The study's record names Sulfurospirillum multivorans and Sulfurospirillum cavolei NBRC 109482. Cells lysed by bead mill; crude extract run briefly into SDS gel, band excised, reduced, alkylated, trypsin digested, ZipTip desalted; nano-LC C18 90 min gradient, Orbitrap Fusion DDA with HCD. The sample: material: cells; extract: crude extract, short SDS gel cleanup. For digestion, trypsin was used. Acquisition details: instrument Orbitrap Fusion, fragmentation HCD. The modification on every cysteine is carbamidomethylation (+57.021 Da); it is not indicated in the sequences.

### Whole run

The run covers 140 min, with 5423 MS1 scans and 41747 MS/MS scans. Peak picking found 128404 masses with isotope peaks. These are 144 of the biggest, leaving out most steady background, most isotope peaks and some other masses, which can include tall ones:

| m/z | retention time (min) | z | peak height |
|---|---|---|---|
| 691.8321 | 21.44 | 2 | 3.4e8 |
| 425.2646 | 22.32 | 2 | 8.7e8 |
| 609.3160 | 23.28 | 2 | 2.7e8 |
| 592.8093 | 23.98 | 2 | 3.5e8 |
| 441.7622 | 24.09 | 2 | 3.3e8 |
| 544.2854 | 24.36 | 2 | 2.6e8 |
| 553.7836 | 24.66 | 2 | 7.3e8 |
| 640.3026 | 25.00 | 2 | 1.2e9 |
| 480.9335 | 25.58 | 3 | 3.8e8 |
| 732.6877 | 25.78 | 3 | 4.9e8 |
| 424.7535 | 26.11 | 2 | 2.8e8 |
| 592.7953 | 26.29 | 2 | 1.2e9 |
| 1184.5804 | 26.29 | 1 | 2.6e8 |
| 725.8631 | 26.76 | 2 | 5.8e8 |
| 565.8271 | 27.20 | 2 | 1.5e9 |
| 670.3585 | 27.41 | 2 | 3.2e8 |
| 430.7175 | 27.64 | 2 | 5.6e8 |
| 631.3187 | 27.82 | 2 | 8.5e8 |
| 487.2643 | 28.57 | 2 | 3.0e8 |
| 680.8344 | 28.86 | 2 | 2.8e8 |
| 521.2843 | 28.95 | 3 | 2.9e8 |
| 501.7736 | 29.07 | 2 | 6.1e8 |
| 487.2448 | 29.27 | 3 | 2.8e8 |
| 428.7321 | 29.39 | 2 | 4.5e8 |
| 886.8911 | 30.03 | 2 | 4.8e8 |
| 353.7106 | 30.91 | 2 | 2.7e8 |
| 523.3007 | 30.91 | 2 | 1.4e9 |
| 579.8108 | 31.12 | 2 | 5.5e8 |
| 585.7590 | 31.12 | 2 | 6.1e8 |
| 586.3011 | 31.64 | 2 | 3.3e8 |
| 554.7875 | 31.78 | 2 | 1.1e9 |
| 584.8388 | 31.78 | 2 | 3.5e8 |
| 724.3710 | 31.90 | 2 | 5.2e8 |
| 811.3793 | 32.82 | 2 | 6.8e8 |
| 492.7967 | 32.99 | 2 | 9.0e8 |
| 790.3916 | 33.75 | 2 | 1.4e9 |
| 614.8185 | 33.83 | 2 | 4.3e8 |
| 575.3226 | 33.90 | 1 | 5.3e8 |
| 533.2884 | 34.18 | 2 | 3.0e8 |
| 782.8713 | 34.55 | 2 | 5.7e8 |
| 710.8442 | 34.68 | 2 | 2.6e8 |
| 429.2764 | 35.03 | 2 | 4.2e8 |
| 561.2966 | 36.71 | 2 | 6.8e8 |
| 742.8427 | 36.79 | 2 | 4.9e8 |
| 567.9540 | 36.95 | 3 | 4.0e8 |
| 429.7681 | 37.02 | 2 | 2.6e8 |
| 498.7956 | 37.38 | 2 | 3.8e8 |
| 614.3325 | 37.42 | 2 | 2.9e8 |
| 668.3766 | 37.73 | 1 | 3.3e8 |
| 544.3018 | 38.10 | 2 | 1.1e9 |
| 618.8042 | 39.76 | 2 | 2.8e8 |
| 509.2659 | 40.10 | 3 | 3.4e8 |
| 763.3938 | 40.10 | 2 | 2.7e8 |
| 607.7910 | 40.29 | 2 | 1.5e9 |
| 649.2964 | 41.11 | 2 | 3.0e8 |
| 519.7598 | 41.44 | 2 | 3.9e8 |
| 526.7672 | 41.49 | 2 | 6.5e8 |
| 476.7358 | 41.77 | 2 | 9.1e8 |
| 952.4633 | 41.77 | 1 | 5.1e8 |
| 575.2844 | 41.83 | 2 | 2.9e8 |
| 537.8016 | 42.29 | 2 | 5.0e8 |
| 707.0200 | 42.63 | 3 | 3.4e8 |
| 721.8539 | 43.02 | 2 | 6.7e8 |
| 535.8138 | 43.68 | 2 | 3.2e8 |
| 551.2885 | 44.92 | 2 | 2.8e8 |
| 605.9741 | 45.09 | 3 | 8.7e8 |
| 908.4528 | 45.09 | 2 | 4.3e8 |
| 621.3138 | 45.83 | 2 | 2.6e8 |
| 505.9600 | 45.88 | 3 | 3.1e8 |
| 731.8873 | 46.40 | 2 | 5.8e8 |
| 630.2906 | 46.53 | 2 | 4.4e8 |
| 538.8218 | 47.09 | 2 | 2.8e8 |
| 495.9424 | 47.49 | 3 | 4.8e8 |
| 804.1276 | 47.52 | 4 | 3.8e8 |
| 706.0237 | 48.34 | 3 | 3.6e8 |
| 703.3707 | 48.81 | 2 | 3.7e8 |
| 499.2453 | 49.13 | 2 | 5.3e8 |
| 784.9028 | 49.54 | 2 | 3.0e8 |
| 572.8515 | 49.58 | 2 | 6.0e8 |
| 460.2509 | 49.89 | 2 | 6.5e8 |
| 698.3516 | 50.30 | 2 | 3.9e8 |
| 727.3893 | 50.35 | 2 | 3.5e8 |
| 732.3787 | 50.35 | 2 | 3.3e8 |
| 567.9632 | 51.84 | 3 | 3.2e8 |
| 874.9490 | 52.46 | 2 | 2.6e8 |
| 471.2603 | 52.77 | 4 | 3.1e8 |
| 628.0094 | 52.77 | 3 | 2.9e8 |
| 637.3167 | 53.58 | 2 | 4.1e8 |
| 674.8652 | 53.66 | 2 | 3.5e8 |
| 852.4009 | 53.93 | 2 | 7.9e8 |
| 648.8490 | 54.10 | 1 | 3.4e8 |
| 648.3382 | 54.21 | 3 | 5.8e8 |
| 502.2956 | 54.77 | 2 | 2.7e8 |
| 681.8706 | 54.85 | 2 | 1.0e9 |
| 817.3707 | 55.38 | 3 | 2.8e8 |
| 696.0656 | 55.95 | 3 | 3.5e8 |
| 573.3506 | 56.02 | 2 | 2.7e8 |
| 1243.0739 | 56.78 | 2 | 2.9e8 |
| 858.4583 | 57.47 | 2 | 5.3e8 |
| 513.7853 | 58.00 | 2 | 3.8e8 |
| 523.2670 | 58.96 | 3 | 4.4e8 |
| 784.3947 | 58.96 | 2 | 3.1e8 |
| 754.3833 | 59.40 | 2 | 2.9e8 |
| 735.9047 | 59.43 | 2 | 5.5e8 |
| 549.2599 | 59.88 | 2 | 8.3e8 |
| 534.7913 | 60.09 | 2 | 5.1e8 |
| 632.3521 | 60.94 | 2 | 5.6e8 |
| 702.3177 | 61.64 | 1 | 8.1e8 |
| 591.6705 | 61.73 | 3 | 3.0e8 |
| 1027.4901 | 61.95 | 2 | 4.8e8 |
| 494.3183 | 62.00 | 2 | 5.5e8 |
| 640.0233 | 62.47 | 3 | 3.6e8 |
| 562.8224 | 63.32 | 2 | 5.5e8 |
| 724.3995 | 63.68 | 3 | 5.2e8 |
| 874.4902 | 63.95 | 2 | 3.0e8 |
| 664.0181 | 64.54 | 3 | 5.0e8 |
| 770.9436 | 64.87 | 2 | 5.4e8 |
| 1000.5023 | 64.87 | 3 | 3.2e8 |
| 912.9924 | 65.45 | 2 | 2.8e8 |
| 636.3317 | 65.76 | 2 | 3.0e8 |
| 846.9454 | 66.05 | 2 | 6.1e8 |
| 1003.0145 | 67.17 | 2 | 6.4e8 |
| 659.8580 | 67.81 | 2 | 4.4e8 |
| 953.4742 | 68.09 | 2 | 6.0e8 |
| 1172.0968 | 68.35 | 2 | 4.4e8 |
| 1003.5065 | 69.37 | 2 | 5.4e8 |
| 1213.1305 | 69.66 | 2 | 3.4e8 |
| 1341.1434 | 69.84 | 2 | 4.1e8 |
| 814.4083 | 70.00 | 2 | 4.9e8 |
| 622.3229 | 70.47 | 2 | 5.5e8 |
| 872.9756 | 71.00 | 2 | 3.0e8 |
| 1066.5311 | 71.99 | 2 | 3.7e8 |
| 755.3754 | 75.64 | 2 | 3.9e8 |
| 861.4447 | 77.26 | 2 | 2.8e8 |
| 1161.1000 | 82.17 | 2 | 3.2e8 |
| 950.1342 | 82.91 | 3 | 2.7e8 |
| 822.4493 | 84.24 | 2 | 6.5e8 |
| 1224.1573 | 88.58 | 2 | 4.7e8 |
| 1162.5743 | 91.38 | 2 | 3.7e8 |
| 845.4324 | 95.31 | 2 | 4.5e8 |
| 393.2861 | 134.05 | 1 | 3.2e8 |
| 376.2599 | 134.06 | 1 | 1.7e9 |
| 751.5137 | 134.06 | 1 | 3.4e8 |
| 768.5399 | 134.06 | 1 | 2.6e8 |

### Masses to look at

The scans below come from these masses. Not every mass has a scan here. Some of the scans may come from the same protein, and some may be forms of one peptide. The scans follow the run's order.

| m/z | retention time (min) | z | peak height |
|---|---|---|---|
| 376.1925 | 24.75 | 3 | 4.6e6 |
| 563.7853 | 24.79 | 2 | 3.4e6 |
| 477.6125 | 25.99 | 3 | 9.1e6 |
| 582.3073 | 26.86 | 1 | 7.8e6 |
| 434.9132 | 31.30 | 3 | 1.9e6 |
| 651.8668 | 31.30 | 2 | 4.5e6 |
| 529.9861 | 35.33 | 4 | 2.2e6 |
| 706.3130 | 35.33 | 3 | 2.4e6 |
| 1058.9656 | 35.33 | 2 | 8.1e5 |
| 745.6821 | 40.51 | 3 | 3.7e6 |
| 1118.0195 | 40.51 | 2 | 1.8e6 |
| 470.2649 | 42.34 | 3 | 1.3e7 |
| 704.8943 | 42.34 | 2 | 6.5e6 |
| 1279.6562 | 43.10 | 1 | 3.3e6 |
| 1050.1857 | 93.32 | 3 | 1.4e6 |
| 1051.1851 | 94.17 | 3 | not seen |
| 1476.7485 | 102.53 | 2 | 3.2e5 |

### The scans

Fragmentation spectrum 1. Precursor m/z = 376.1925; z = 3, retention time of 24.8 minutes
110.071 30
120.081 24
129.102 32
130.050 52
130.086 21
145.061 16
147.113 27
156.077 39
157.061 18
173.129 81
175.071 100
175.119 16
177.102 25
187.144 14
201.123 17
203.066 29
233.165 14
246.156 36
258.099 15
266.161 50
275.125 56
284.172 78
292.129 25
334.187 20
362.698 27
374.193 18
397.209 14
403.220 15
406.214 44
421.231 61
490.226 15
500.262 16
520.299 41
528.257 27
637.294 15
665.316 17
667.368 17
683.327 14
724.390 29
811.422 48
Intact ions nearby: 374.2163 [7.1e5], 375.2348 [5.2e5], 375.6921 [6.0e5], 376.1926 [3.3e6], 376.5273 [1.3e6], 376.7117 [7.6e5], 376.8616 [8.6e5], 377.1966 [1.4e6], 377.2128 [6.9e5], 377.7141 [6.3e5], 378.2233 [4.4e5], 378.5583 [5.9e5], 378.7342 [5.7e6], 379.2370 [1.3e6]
Peaks accounted for: y1 (147.113) | y2 (284.172) | y3 (421.231) | y4 (520.299) | y5 (667.368) | y5++ (334.187) | y6 (724.390) | y6++ (362.698) | y7 (811.422) | y7++ (406.214) | b2 (203.066) | y1-H2O (129.102) | y1-NH3 (130.086) | y2-H2O (266.161) | y3-H2O (403.220) | y7-H2O++ (397.209) | a2 (175.071) | internal-SG (145.061) | internal-SI-CO (173.129) | internal-SI (201.123) | internal-HH (275.125) | internal-SGF (292.129) | internal-VHH (374.193) | immonium H (110.071) | immonium F (120.081)
Interpretation: DSISGFVHHK
Posterior probability: 99%
From: Methyl-accepting chemotaxis protein (SMUL_1351, A0AA86E2B2)

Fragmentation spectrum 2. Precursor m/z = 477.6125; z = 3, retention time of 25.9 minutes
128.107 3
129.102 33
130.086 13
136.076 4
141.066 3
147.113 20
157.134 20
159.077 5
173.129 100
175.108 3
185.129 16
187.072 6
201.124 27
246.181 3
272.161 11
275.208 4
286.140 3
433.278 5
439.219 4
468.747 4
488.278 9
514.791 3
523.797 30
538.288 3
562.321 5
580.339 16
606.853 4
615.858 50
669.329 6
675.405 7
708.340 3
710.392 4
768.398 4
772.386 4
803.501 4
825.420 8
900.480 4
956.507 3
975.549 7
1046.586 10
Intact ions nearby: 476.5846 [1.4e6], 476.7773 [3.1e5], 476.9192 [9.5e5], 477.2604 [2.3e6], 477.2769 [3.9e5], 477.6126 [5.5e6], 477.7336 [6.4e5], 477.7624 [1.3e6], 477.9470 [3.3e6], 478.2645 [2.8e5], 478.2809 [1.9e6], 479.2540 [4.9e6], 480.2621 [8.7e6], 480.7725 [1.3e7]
Peaks accounted for: y1 (147.113) | y2 (275.208) | y4 (433.278) | y5 (562.321) | y6 (675.405) | y7 (803.501) | y9 (975.549) | y9++ (488.278) | y10 (1046.586) | y10++ (523.797) | y11++ (580.339) | y12++ (615.858) | b2 (201.124) | b3 (272.161) | y1-H2O (129.102) | y1-NH3 (130.086) | y10-H2O++ (514.791) | y12-H2O++ (606.853) | a2 (173.129) | internal-SA-H2O (141.066) | internal-IA-CO (157.134) | internal-SA (159.077) | internal-IA (185.129)
Interpretation: SIALAGDKLESAKK
Posterior probability: 99%
From: Methyl-accepting chemotaxis protein (SMUL_1351, A0AA86E2B2)

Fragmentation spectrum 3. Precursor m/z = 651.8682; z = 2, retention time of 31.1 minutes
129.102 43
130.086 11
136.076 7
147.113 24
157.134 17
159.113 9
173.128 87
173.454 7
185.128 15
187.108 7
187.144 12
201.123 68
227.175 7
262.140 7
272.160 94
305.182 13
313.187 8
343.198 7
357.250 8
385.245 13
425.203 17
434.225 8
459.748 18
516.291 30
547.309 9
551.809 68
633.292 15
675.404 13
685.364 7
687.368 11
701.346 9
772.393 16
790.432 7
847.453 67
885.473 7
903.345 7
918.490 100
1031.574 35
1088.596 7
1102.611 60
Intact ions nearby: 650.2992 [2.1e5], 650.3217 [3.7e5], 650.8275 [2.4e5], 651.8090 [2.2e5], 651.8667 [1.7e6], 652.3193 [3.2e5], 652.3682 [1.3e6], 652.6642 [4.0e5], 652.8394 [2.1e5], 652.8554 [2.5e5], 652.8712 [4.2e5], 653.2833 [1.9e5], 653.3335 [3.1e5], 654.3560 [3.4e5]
Against scan 2, the neutral mass is about 128.09 Da lighter. The peaks in common include that scan's b2, b3 and y1. Shifted by that mass: that scan's y4 to 305.182 (y3 here), y5 to 434.225 (y4 here), y6 to 547.309 (y5 here), y7 to 675.404 (y6 here), y9 to 847.453 (y8 here).
Peaks accounted for: y1 (147.113) | y3 (305.182) | y4 (434.225) | y5 (547.309) | y6 (675.404) | y7 (790.432) | y8 (847.453) | y9 (918.490) | y9++ (459.748) | y10 (1031.574) | y10++ (516.291) | y11 (1102.611) | y11++ (551.809) | b2 (201.123) | b3 (272.160) | b4 (385.245) | y1-H2O (129.102) | y1-NH3 (130.086) | a2 (173.128) | a4 (357.250) | internal-IA-CO (157.134) | internal-IA (185.128) | internal-ALAG (313.187)
Interpretation: SIALAGDKLESAK
Posterior probability: 99%
From: Methyl-accepting chemotaxis protein (SMUL_1351, A0AA86E2B2)

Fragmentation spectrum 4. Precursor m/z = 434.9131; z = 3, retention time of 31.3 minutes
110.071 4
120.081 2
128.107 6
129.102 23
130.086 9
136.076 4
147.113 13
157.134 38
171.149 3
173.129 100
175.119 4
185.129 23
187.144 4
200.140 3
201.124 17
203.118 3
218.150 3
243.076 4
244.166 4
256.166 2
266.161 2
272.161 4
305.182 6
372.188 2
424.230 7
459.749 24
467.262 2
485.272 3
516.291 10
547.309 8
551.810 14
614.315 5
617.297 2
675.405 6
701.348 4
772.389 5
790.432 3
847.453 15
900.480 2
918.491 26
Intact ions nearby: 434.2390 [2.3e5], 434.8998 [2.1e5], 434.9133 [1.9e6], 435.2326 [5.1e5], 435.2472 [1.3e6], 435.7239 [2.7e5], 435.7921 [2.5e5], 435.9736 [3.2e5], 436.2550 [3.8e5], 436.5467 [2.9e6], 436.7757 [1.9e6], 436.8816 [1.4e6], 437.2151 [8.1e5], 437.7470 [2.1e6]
The same neutral mass as scan 3, in a different charge state and at about the same time. Recurring here: that scan's y5, y6, y7, y8, y9, y9++, y10++ and y11++.
Peaks accounted for: y1 (147.113) | y2 (218.150) | y3 (305.182) | y5 (547.309) | y6 (675.405) | y7 (790.432) | y8 (847.453) | y8++ (424.230) | y9 (918.491) | y9++ (459.749) | y10++ (516.291) | y11++ (551.810) | b2 (201.124) | b3 (272.161) | y1-H2O (129.102) | y1-NH3 (130.086) | y2-H2O (200.140) | y9-H2O (900.480) | a2 (173.129) | a3 (244.166) | internal-IA-CO (157.134) | internal-IA (185.129) | internal-ALA (256.166) | internal-AGDK (372.188)
Interpretation: SIALAGDKLESAK
Posterior probability: 99%
From: Methyl-accepting chemotaxis protein (SMUL_1351, A0AA86E2B2)

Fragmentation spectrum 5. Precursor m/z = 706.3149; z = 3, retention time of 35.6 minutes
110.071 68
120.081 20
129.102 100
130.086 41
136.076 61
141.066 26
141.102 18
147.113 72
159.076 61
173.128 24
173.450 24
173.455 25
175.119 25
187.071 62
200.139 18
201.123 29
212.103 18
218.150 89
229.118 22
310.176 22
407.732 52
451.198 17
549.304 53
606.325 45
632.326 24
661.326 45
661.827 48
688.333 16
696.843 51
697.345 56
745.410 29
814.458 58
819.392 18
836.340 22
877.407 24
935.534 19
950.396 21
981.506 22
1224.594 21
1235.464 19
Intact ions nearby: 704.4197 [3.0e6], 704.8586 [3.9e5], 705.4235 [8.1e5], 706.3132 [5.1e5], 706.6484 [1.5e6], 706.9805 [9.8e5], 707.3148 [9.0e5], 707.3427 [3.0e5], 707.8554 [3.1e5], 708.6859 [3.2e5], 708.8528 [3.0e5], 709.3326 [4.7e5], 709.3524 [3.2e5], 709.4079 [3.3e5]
Peaks accounted for: y1 (147.113) | y2 (218.150) | y6 (632.326) | y7 (745.410) | b10 (1235.464) | b14++ (836.340) | b16++ (950.396) | y1-H2O (129.102) | y1-NH3 (130.086) | y2-H2O (200.139) | y2-NH3 (201.123) | immonium H (110.071) | immonium Y (136.076)
Interpretation: TTDEHMDYNQHLADIDAK
Posterior probability: 90%
From: Methyl-accepting chemotaxis protein (SMUL_1351, A0AA86E2B2)

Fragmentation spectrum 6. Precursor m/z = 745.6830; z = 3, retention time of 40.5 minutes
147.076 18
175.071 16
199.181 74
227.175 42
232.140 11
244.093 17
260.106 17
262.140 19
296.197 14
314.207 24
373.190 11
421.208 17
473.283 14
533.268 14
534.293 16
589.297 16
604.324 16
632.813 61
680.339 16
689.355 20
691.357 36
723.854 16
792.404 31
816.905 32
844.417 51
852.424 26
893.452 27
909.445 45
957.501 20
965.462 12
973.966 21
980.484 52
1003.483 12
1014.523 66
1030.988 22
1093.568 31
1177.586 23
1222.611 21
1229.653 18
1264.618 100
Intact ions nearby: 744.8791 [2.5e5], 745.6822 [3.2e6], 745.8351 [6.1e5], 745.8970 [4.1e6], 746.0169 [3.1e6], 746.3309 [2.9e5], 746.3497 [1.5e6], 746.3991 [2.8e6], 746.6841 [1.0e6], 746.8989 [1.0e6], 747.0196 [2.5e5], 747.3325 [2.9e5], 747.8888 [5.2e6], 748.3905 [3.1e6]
Peaks accounted for: y2 (232.140) | y4 (473.283) | y5 (604.324) | y6 (691.357) | y7 (792.404) | y8 (893.452) | y9 (980.484) | y10 (1093.568) | y11 (1222.611) | y12++ (680.339) | y13++ (723.854) | y15++ (816.905) | y16++ (852.424) | y17++ (909.445) | y18++ (973.966) | y19++ (1030.988) | b2 (175.071) | y18-NH3++ (965.462) | a2 (147.076) | internal-NE (244.093)
Interpretation: SSNENASVSHELSTTSMQIGR
Posterior probability: 99%
From: Methyl-accepting chemotaxis protein (SMUL_1351, A0AA86E2B2)
Probable co-eluting peptide: MQLLIENNQNSGK/2 at m/z 744.88, with b2 (260.106) | b3 (373.190) | y5 (533.268) | y9 (1003.483) | y11 (1229.653)

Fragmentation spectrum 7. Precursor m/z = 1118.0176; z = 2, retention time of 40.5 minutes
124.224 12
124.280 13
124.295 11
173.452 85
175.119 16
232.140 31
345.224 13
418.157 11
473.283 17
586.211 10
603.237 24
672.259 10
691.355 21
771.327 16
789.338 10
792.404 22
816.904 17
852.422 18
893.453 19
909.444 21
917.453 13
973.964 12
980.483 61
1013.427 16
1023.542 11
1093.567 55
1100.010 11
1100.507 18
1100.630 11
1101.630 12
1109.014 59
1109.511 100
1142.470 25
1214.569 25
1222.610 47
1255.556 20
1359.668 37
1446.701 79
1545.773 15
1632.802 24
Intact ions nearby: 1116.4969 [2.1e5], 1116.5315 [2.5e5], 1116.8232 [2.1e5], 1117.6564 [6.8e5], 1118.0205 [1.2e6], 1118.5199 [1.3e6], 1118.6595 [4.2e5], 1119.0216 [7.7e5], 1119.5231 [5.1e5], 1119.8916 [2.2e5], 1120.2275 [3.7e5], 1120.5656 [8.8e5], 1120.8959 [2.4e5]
Same neutral mass as scan 6, in a different charge state and at about the same time. Recurring here: that scan's y8, y9, y10, y11, y15++, y16++, y17++ and y18++.
Peaks accounted for: y1 (175.119) | y2 (232.140) | y3 (345.224) | y4 (473.283) | y6 (691.355) | y7 (792.404) | y8 (893.453) | y9 (980.483) | y10 (1093.567) | y11 (1222.610) | y12 (1359.668) | y13 (1446.701) | y14 (1545.773) | y15 (1632.802) | y15++ (816.904) | y16++ (852.422) | y17++ (909.444) | y18++ (973.964) | b4 (418.157) | b6 (603.237) | b8 (789.338) | b10 (1013.427) | b11 (1142.470) | b12 (1255.556) | b6-NH3 (586.211) | b7-H2O (672.259) | b8-H2O (771.327) | p-H2O++ (1109.014) | p-NH3++ (1109.511)
Interpretation: SSNENASVSHELSTTSMQIGR
Posterior probability: 99%
From: Methyl-accepting chemotaxis protein (SMUL_1351, A0AA86E2B2)

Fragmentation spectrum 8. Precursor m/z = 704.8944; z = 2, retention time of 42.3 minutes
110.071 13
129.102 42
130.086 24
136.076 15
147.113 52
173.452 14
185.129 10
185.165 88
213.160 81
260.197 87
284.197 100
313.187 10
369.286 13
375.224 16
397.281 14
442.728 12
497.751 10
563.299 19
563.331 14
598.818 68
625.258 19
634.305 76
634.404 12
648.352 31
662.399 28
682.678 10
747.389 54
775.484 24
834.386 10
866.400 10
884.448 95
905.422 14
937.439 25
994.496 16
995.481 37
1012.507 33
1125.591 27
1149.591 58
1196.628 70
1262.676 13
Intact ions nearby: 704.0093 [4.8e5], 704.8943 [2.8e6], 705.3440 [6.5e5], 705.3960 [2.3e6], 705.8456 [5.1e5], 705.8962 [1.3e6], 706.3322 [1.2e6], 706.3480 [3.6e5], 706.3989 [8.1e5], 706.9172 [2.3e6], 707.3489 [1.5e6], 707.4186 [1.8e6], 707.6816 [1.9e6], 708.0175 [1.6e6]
Peaks accounted for: y1 (147.113) | y2 (260.197) | y3 (375.224) | y6 (634.305) | y7 (747.389) | y8 (884.448) | y8++ (442.728) | y9 (1012.507) | y10 (1125.591) | y10++ (563.299) | y11 (1196.628) | y11++ (598.818) | y12++ (648.352) | b2 (213.160) | b3 (284.197) | b4 (397.281) | b6 (662.399) | b7 (775.484) | b11 (1149.591) | b12 (1262.676) | y1-H2O (129.102) | y1-NH3 (130.086) | y9-H2O (994.496) | y9-NH3 (995.481) | y9-H2O++ (497.751) | a2 (185.165) | a4 (369.286) | a6 (634.404) | internal-AL (185.129) | internal-ALQ (313.187) | immonium H (110.071)
Interpretation: IVALQHLGSDDLK
Posterior probability: 99%
From: Methyl-accepting chemotaxis protein (SMUL_1351, A0AA86E2B2)

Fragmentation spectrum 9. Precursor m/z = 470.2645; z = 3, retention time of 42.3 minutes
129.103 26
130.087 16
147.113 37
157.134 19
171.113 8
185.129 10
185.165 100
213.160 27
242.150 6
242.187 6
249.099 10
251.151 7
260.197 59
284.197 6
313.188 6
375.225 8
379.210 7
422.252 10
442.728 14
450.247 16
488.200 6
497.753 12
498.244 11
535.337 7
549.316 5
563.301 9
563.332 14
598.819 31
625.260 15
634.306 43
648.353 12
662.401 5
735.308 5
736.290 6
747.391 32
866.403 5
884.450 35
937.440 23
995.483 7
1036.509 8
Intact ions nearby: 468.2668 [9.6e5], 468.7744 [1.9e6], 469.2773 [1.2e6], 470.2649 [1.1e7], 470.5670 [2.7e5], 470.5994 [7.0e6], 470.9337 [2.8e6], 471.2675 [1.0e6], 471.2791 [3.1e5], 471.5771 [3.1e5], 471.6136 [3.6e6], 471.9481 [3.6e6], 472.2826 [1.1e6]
Same neutral mass as scan 8, in a different charge state and at about the same time. Shared peaks include scan 8's y3, y6, y7, y8, y8++, y10++, y11++ and y12++.
Peaks accounted for: y1 (147.113) | y2 (260.197) | y3 (375.225) | y6 (634.306) | y7 (747.391) | y8 (884.450) | y8++ (442.728) | y10++ (563.301) | y11++ (598.819) | y12++ (648.353) | b2 (213.160) | b3 (284.197) | b6 (662.401) | y1-H2O (129.103) | y1-NH3 (130.087) | y2-H2O (242.187) | y9-NH3 (995.483) | y9-H2O++ (497.753) | y9-NH3++ (498.244) | a2 (185.165) | internal-AL-CO (157.134) | internal-VA (171.113) | internal-AL (185.129) | internal-LQ (242.150) | internal-HL (251.151) | internal-ALQ (313.188) | internal-LQH (379.210) | internal-ALQH (450.247)
Interpretation: IVALQHLGSDDLK
Posterior probability: 99%
From: Methyl-accepting chemotaxis protein (SMUL_1351, A0AA86E2B2)

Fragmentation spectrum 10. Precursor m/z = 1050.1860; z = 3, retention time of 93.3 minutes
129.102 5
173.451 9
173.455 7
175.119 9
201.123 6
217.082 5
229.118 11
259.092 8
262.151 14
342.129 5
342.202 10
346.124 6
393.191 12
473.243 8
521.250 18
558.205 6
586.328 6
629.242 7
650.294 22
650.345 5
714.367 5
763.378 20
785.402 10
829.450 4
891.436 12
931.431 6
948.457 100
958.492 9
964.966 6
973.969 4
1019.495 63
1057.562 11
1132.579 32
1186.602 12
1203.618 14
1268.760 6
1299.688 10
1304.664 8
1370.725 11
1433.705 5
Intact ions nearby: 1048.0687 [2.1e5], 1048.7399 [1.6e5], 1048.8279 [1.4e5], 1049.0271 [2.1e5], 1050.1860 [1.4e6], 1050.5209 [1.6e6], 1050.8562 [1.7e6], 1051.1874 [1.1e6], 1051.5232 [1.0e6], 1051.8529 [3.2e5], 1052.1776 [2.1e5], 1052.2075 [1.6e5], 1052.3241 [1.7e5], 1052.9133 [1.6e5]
Peaks accounted for: y1 (175.119) | y2 (262.151) | y3 (393.191) | y4 (521.250) | y5 (650.294) | y6 (763.378) | y7 (891.436) | y8 (948.457) | y9 (1019.495) | y10 (1132.579) | y11 (1203.618) | y12 (1304.664) | y13 (1433.705) | b2 (229.118) | b3 (342.202) | b4 (473.243) | b5 (586.328) | b7 (829.450) | b8 (958.492) | b9 (1057.562) | b10 (1186.602) | b11 (1299.688) | b11++ (650.345) | b12 (1370.725) | y8-NH3 (931.431) | a2 (201.123) | internal-SE (217.082) | internal-EE (259.092) | internal-SEE (346.124)
Interpretation: EVIMLKDEVELASEEETALAGQLEQMSR
Posterior probability: 99%
From: Methyl-accepting chemotaxis protein (SMUL_1351, A0AA86E2B2)

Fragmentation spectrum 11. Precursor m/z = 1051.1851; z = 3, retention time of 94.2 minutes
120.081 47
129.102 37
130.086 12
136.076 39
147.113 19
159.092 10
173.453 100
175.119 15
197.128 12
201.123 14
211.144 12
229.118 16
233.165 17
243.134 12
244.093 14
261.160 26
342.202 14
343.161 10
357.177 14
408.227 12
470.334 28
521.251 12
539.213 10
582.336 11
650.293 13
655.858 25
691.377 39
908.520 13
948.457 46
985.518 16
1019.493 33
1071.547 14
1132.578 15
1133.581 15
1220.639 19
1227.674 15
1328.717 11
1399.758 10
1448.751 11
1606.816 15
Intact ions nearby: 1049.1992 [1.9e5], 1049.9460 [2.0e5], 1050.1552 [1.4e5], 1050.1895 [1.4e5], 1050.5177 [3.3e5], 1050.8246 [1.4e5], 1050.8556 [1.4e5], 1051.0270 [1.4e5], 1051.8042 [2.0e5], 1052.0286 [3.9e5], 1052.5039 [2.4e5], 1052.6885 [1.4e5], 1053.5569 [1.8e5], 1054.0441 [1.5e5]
Peaks accounted for: y1 (175.119) | y4 (521.251) | y5 (650.293) | y8 (948.457) | y9 (1019.493) | y10 (1132.578) | b2 (229.118) | b3 (342.202) | a2 (201.123) | y10 iso1 (1133.581)
Interpretation: EVIMLKDEVELASEEETALAGQLEQMSR picked at isotope +3
Posterior probability: 90%
From: Methyl-accepting chemotaxis protein (SMUL_1351, A0AA86E2B2)

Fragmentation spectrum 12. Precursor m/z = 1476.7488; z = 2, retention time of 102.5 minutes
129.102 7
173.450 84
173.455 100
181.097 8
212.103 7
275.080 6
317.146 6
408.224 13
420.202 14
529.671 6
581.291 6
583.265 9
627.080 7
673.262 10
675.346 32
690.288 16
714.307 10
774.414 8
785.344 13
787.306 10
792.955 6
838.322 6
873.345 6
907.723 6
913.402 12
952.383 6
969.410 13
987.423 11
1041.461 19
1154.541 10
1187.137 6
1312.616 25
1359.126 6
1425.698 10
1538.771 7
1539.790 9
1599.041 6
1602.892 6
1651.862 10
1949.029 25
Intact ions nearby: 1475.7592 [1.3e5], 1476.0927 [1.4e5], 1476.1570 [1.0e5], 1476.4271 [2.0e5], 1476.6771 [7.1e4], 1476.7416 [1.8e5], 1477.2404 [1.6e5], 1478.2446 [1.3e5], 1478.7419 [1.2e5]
Peaks accounted for: y3 (420.202) | y4 (583.265) | y5 (714.307) | y6 (785.344) | y7 (913.402) | y8 (1041.461) | y9 (1154.541) | y11 (1312.616) | y12 (1425.698) | y13 (1538.771) | y14 (1651.862) | y17 (1949.029) | b3 (317.146) | b6 (690.288) | b6-NH3 (673.262) | b7-NH3 (787.306) | b8-H2O (873.345) | b9-NH3 (987.423)
Interpretation: TNTCNVNSLPSILLLGTLQQAMYNMR
Posterior probability: 99%
From: Methyl-accepting chemotaxis protein (SMUL_1351, A0AA86E2B2)

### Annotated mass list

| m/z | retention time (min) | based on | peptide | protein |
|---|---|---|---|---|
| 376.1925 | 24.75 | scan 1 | DSISGFVHHK | Methyl-accepting chemotaxis protein (A0AA86E2B2) |
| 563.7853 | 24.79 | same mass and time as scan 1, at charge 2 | DSISGFVHHK | Methyl-accepting chemotaxis protein (A0AA86E2B2) |
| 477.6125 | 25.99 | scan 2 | SIALAGDKLESAKK | Methyl-accepting chemotaxis protein (A0AA86E2B2) |
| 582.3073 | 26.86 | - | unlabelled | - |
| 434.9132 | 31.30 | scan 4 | SIALAGDKLESAK | Methyl-accepting chemotaxis protein (A0AA86E2B2) |
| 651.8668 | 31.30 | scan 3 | SIALAGDKLESAK | Methyl-accepting chemotaxis protein (A0AA86E2B2) |
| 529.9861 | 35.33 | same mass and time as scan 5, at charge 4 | TTDEHMDYNQHLADIDAK | Methyl-accepting chemotaxis protein (A0AA86E2B2) |
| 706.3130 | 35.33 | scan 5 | TTDEHMDYNQHLADIDAK | Methyl-accepting chemotaxis protein (A0AA86E2B2) |
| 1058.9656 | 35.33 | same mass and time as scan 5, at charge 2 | TTDEHMDYNQHLADIDAK | Methyl-accepting chemotaxis protein (A0AA86E2B2) |
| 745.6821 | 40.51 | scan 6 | SSNENASVSHELSTTSMQIGR | Methyl-accepting chemotaxis protein (A0AA86E2B2) |
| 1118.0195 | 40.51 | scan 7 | SSNENASVSHELSTTSMQIGR | Methyl-accepting chemotaxis protein (A0AA86E2B2) |
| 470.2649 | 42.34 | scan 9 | IVALQHLGSDDLK | Methyl-accepting chemotaxis protein (A0AA86E2B2) |
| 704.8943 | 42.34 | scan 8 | IVALQHLGSDDLK | Methyl-accepting chemotaxis protein (A0AA86E2B2) |
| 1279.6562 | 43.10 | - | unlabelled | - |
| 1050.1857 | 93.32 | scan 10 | EVIMLKDEVELASEEETALAGQLEQMSR | Methyl-accepting chemotaxis protein (A0AA86E2B2) |
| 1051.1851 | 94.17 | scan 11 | EVIMLKDEVELASEEETALAGQLEQMSR picked at isotope +3 | Methyl-accepting chemotaxis protein (A0AA86E2B2) |
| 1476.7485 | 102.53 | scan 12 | TNTCNVNSLPSILLLGTLQQAMYNMR | Methyl-accepting chemotaxis protein (A0AA86E2B2) |

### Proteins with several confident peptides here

- Scans 1, 2, 3, 4, 5, 6, 7, 8, 9, 10, 11 and 12: 8 peptides of Methyl-accepting chemotaxis protein (SMUL_1351, A0AA86E2B2). These scans cover residues 36-74, 156-173, 217-226, 264-284 and 320-361 of its 535 residues.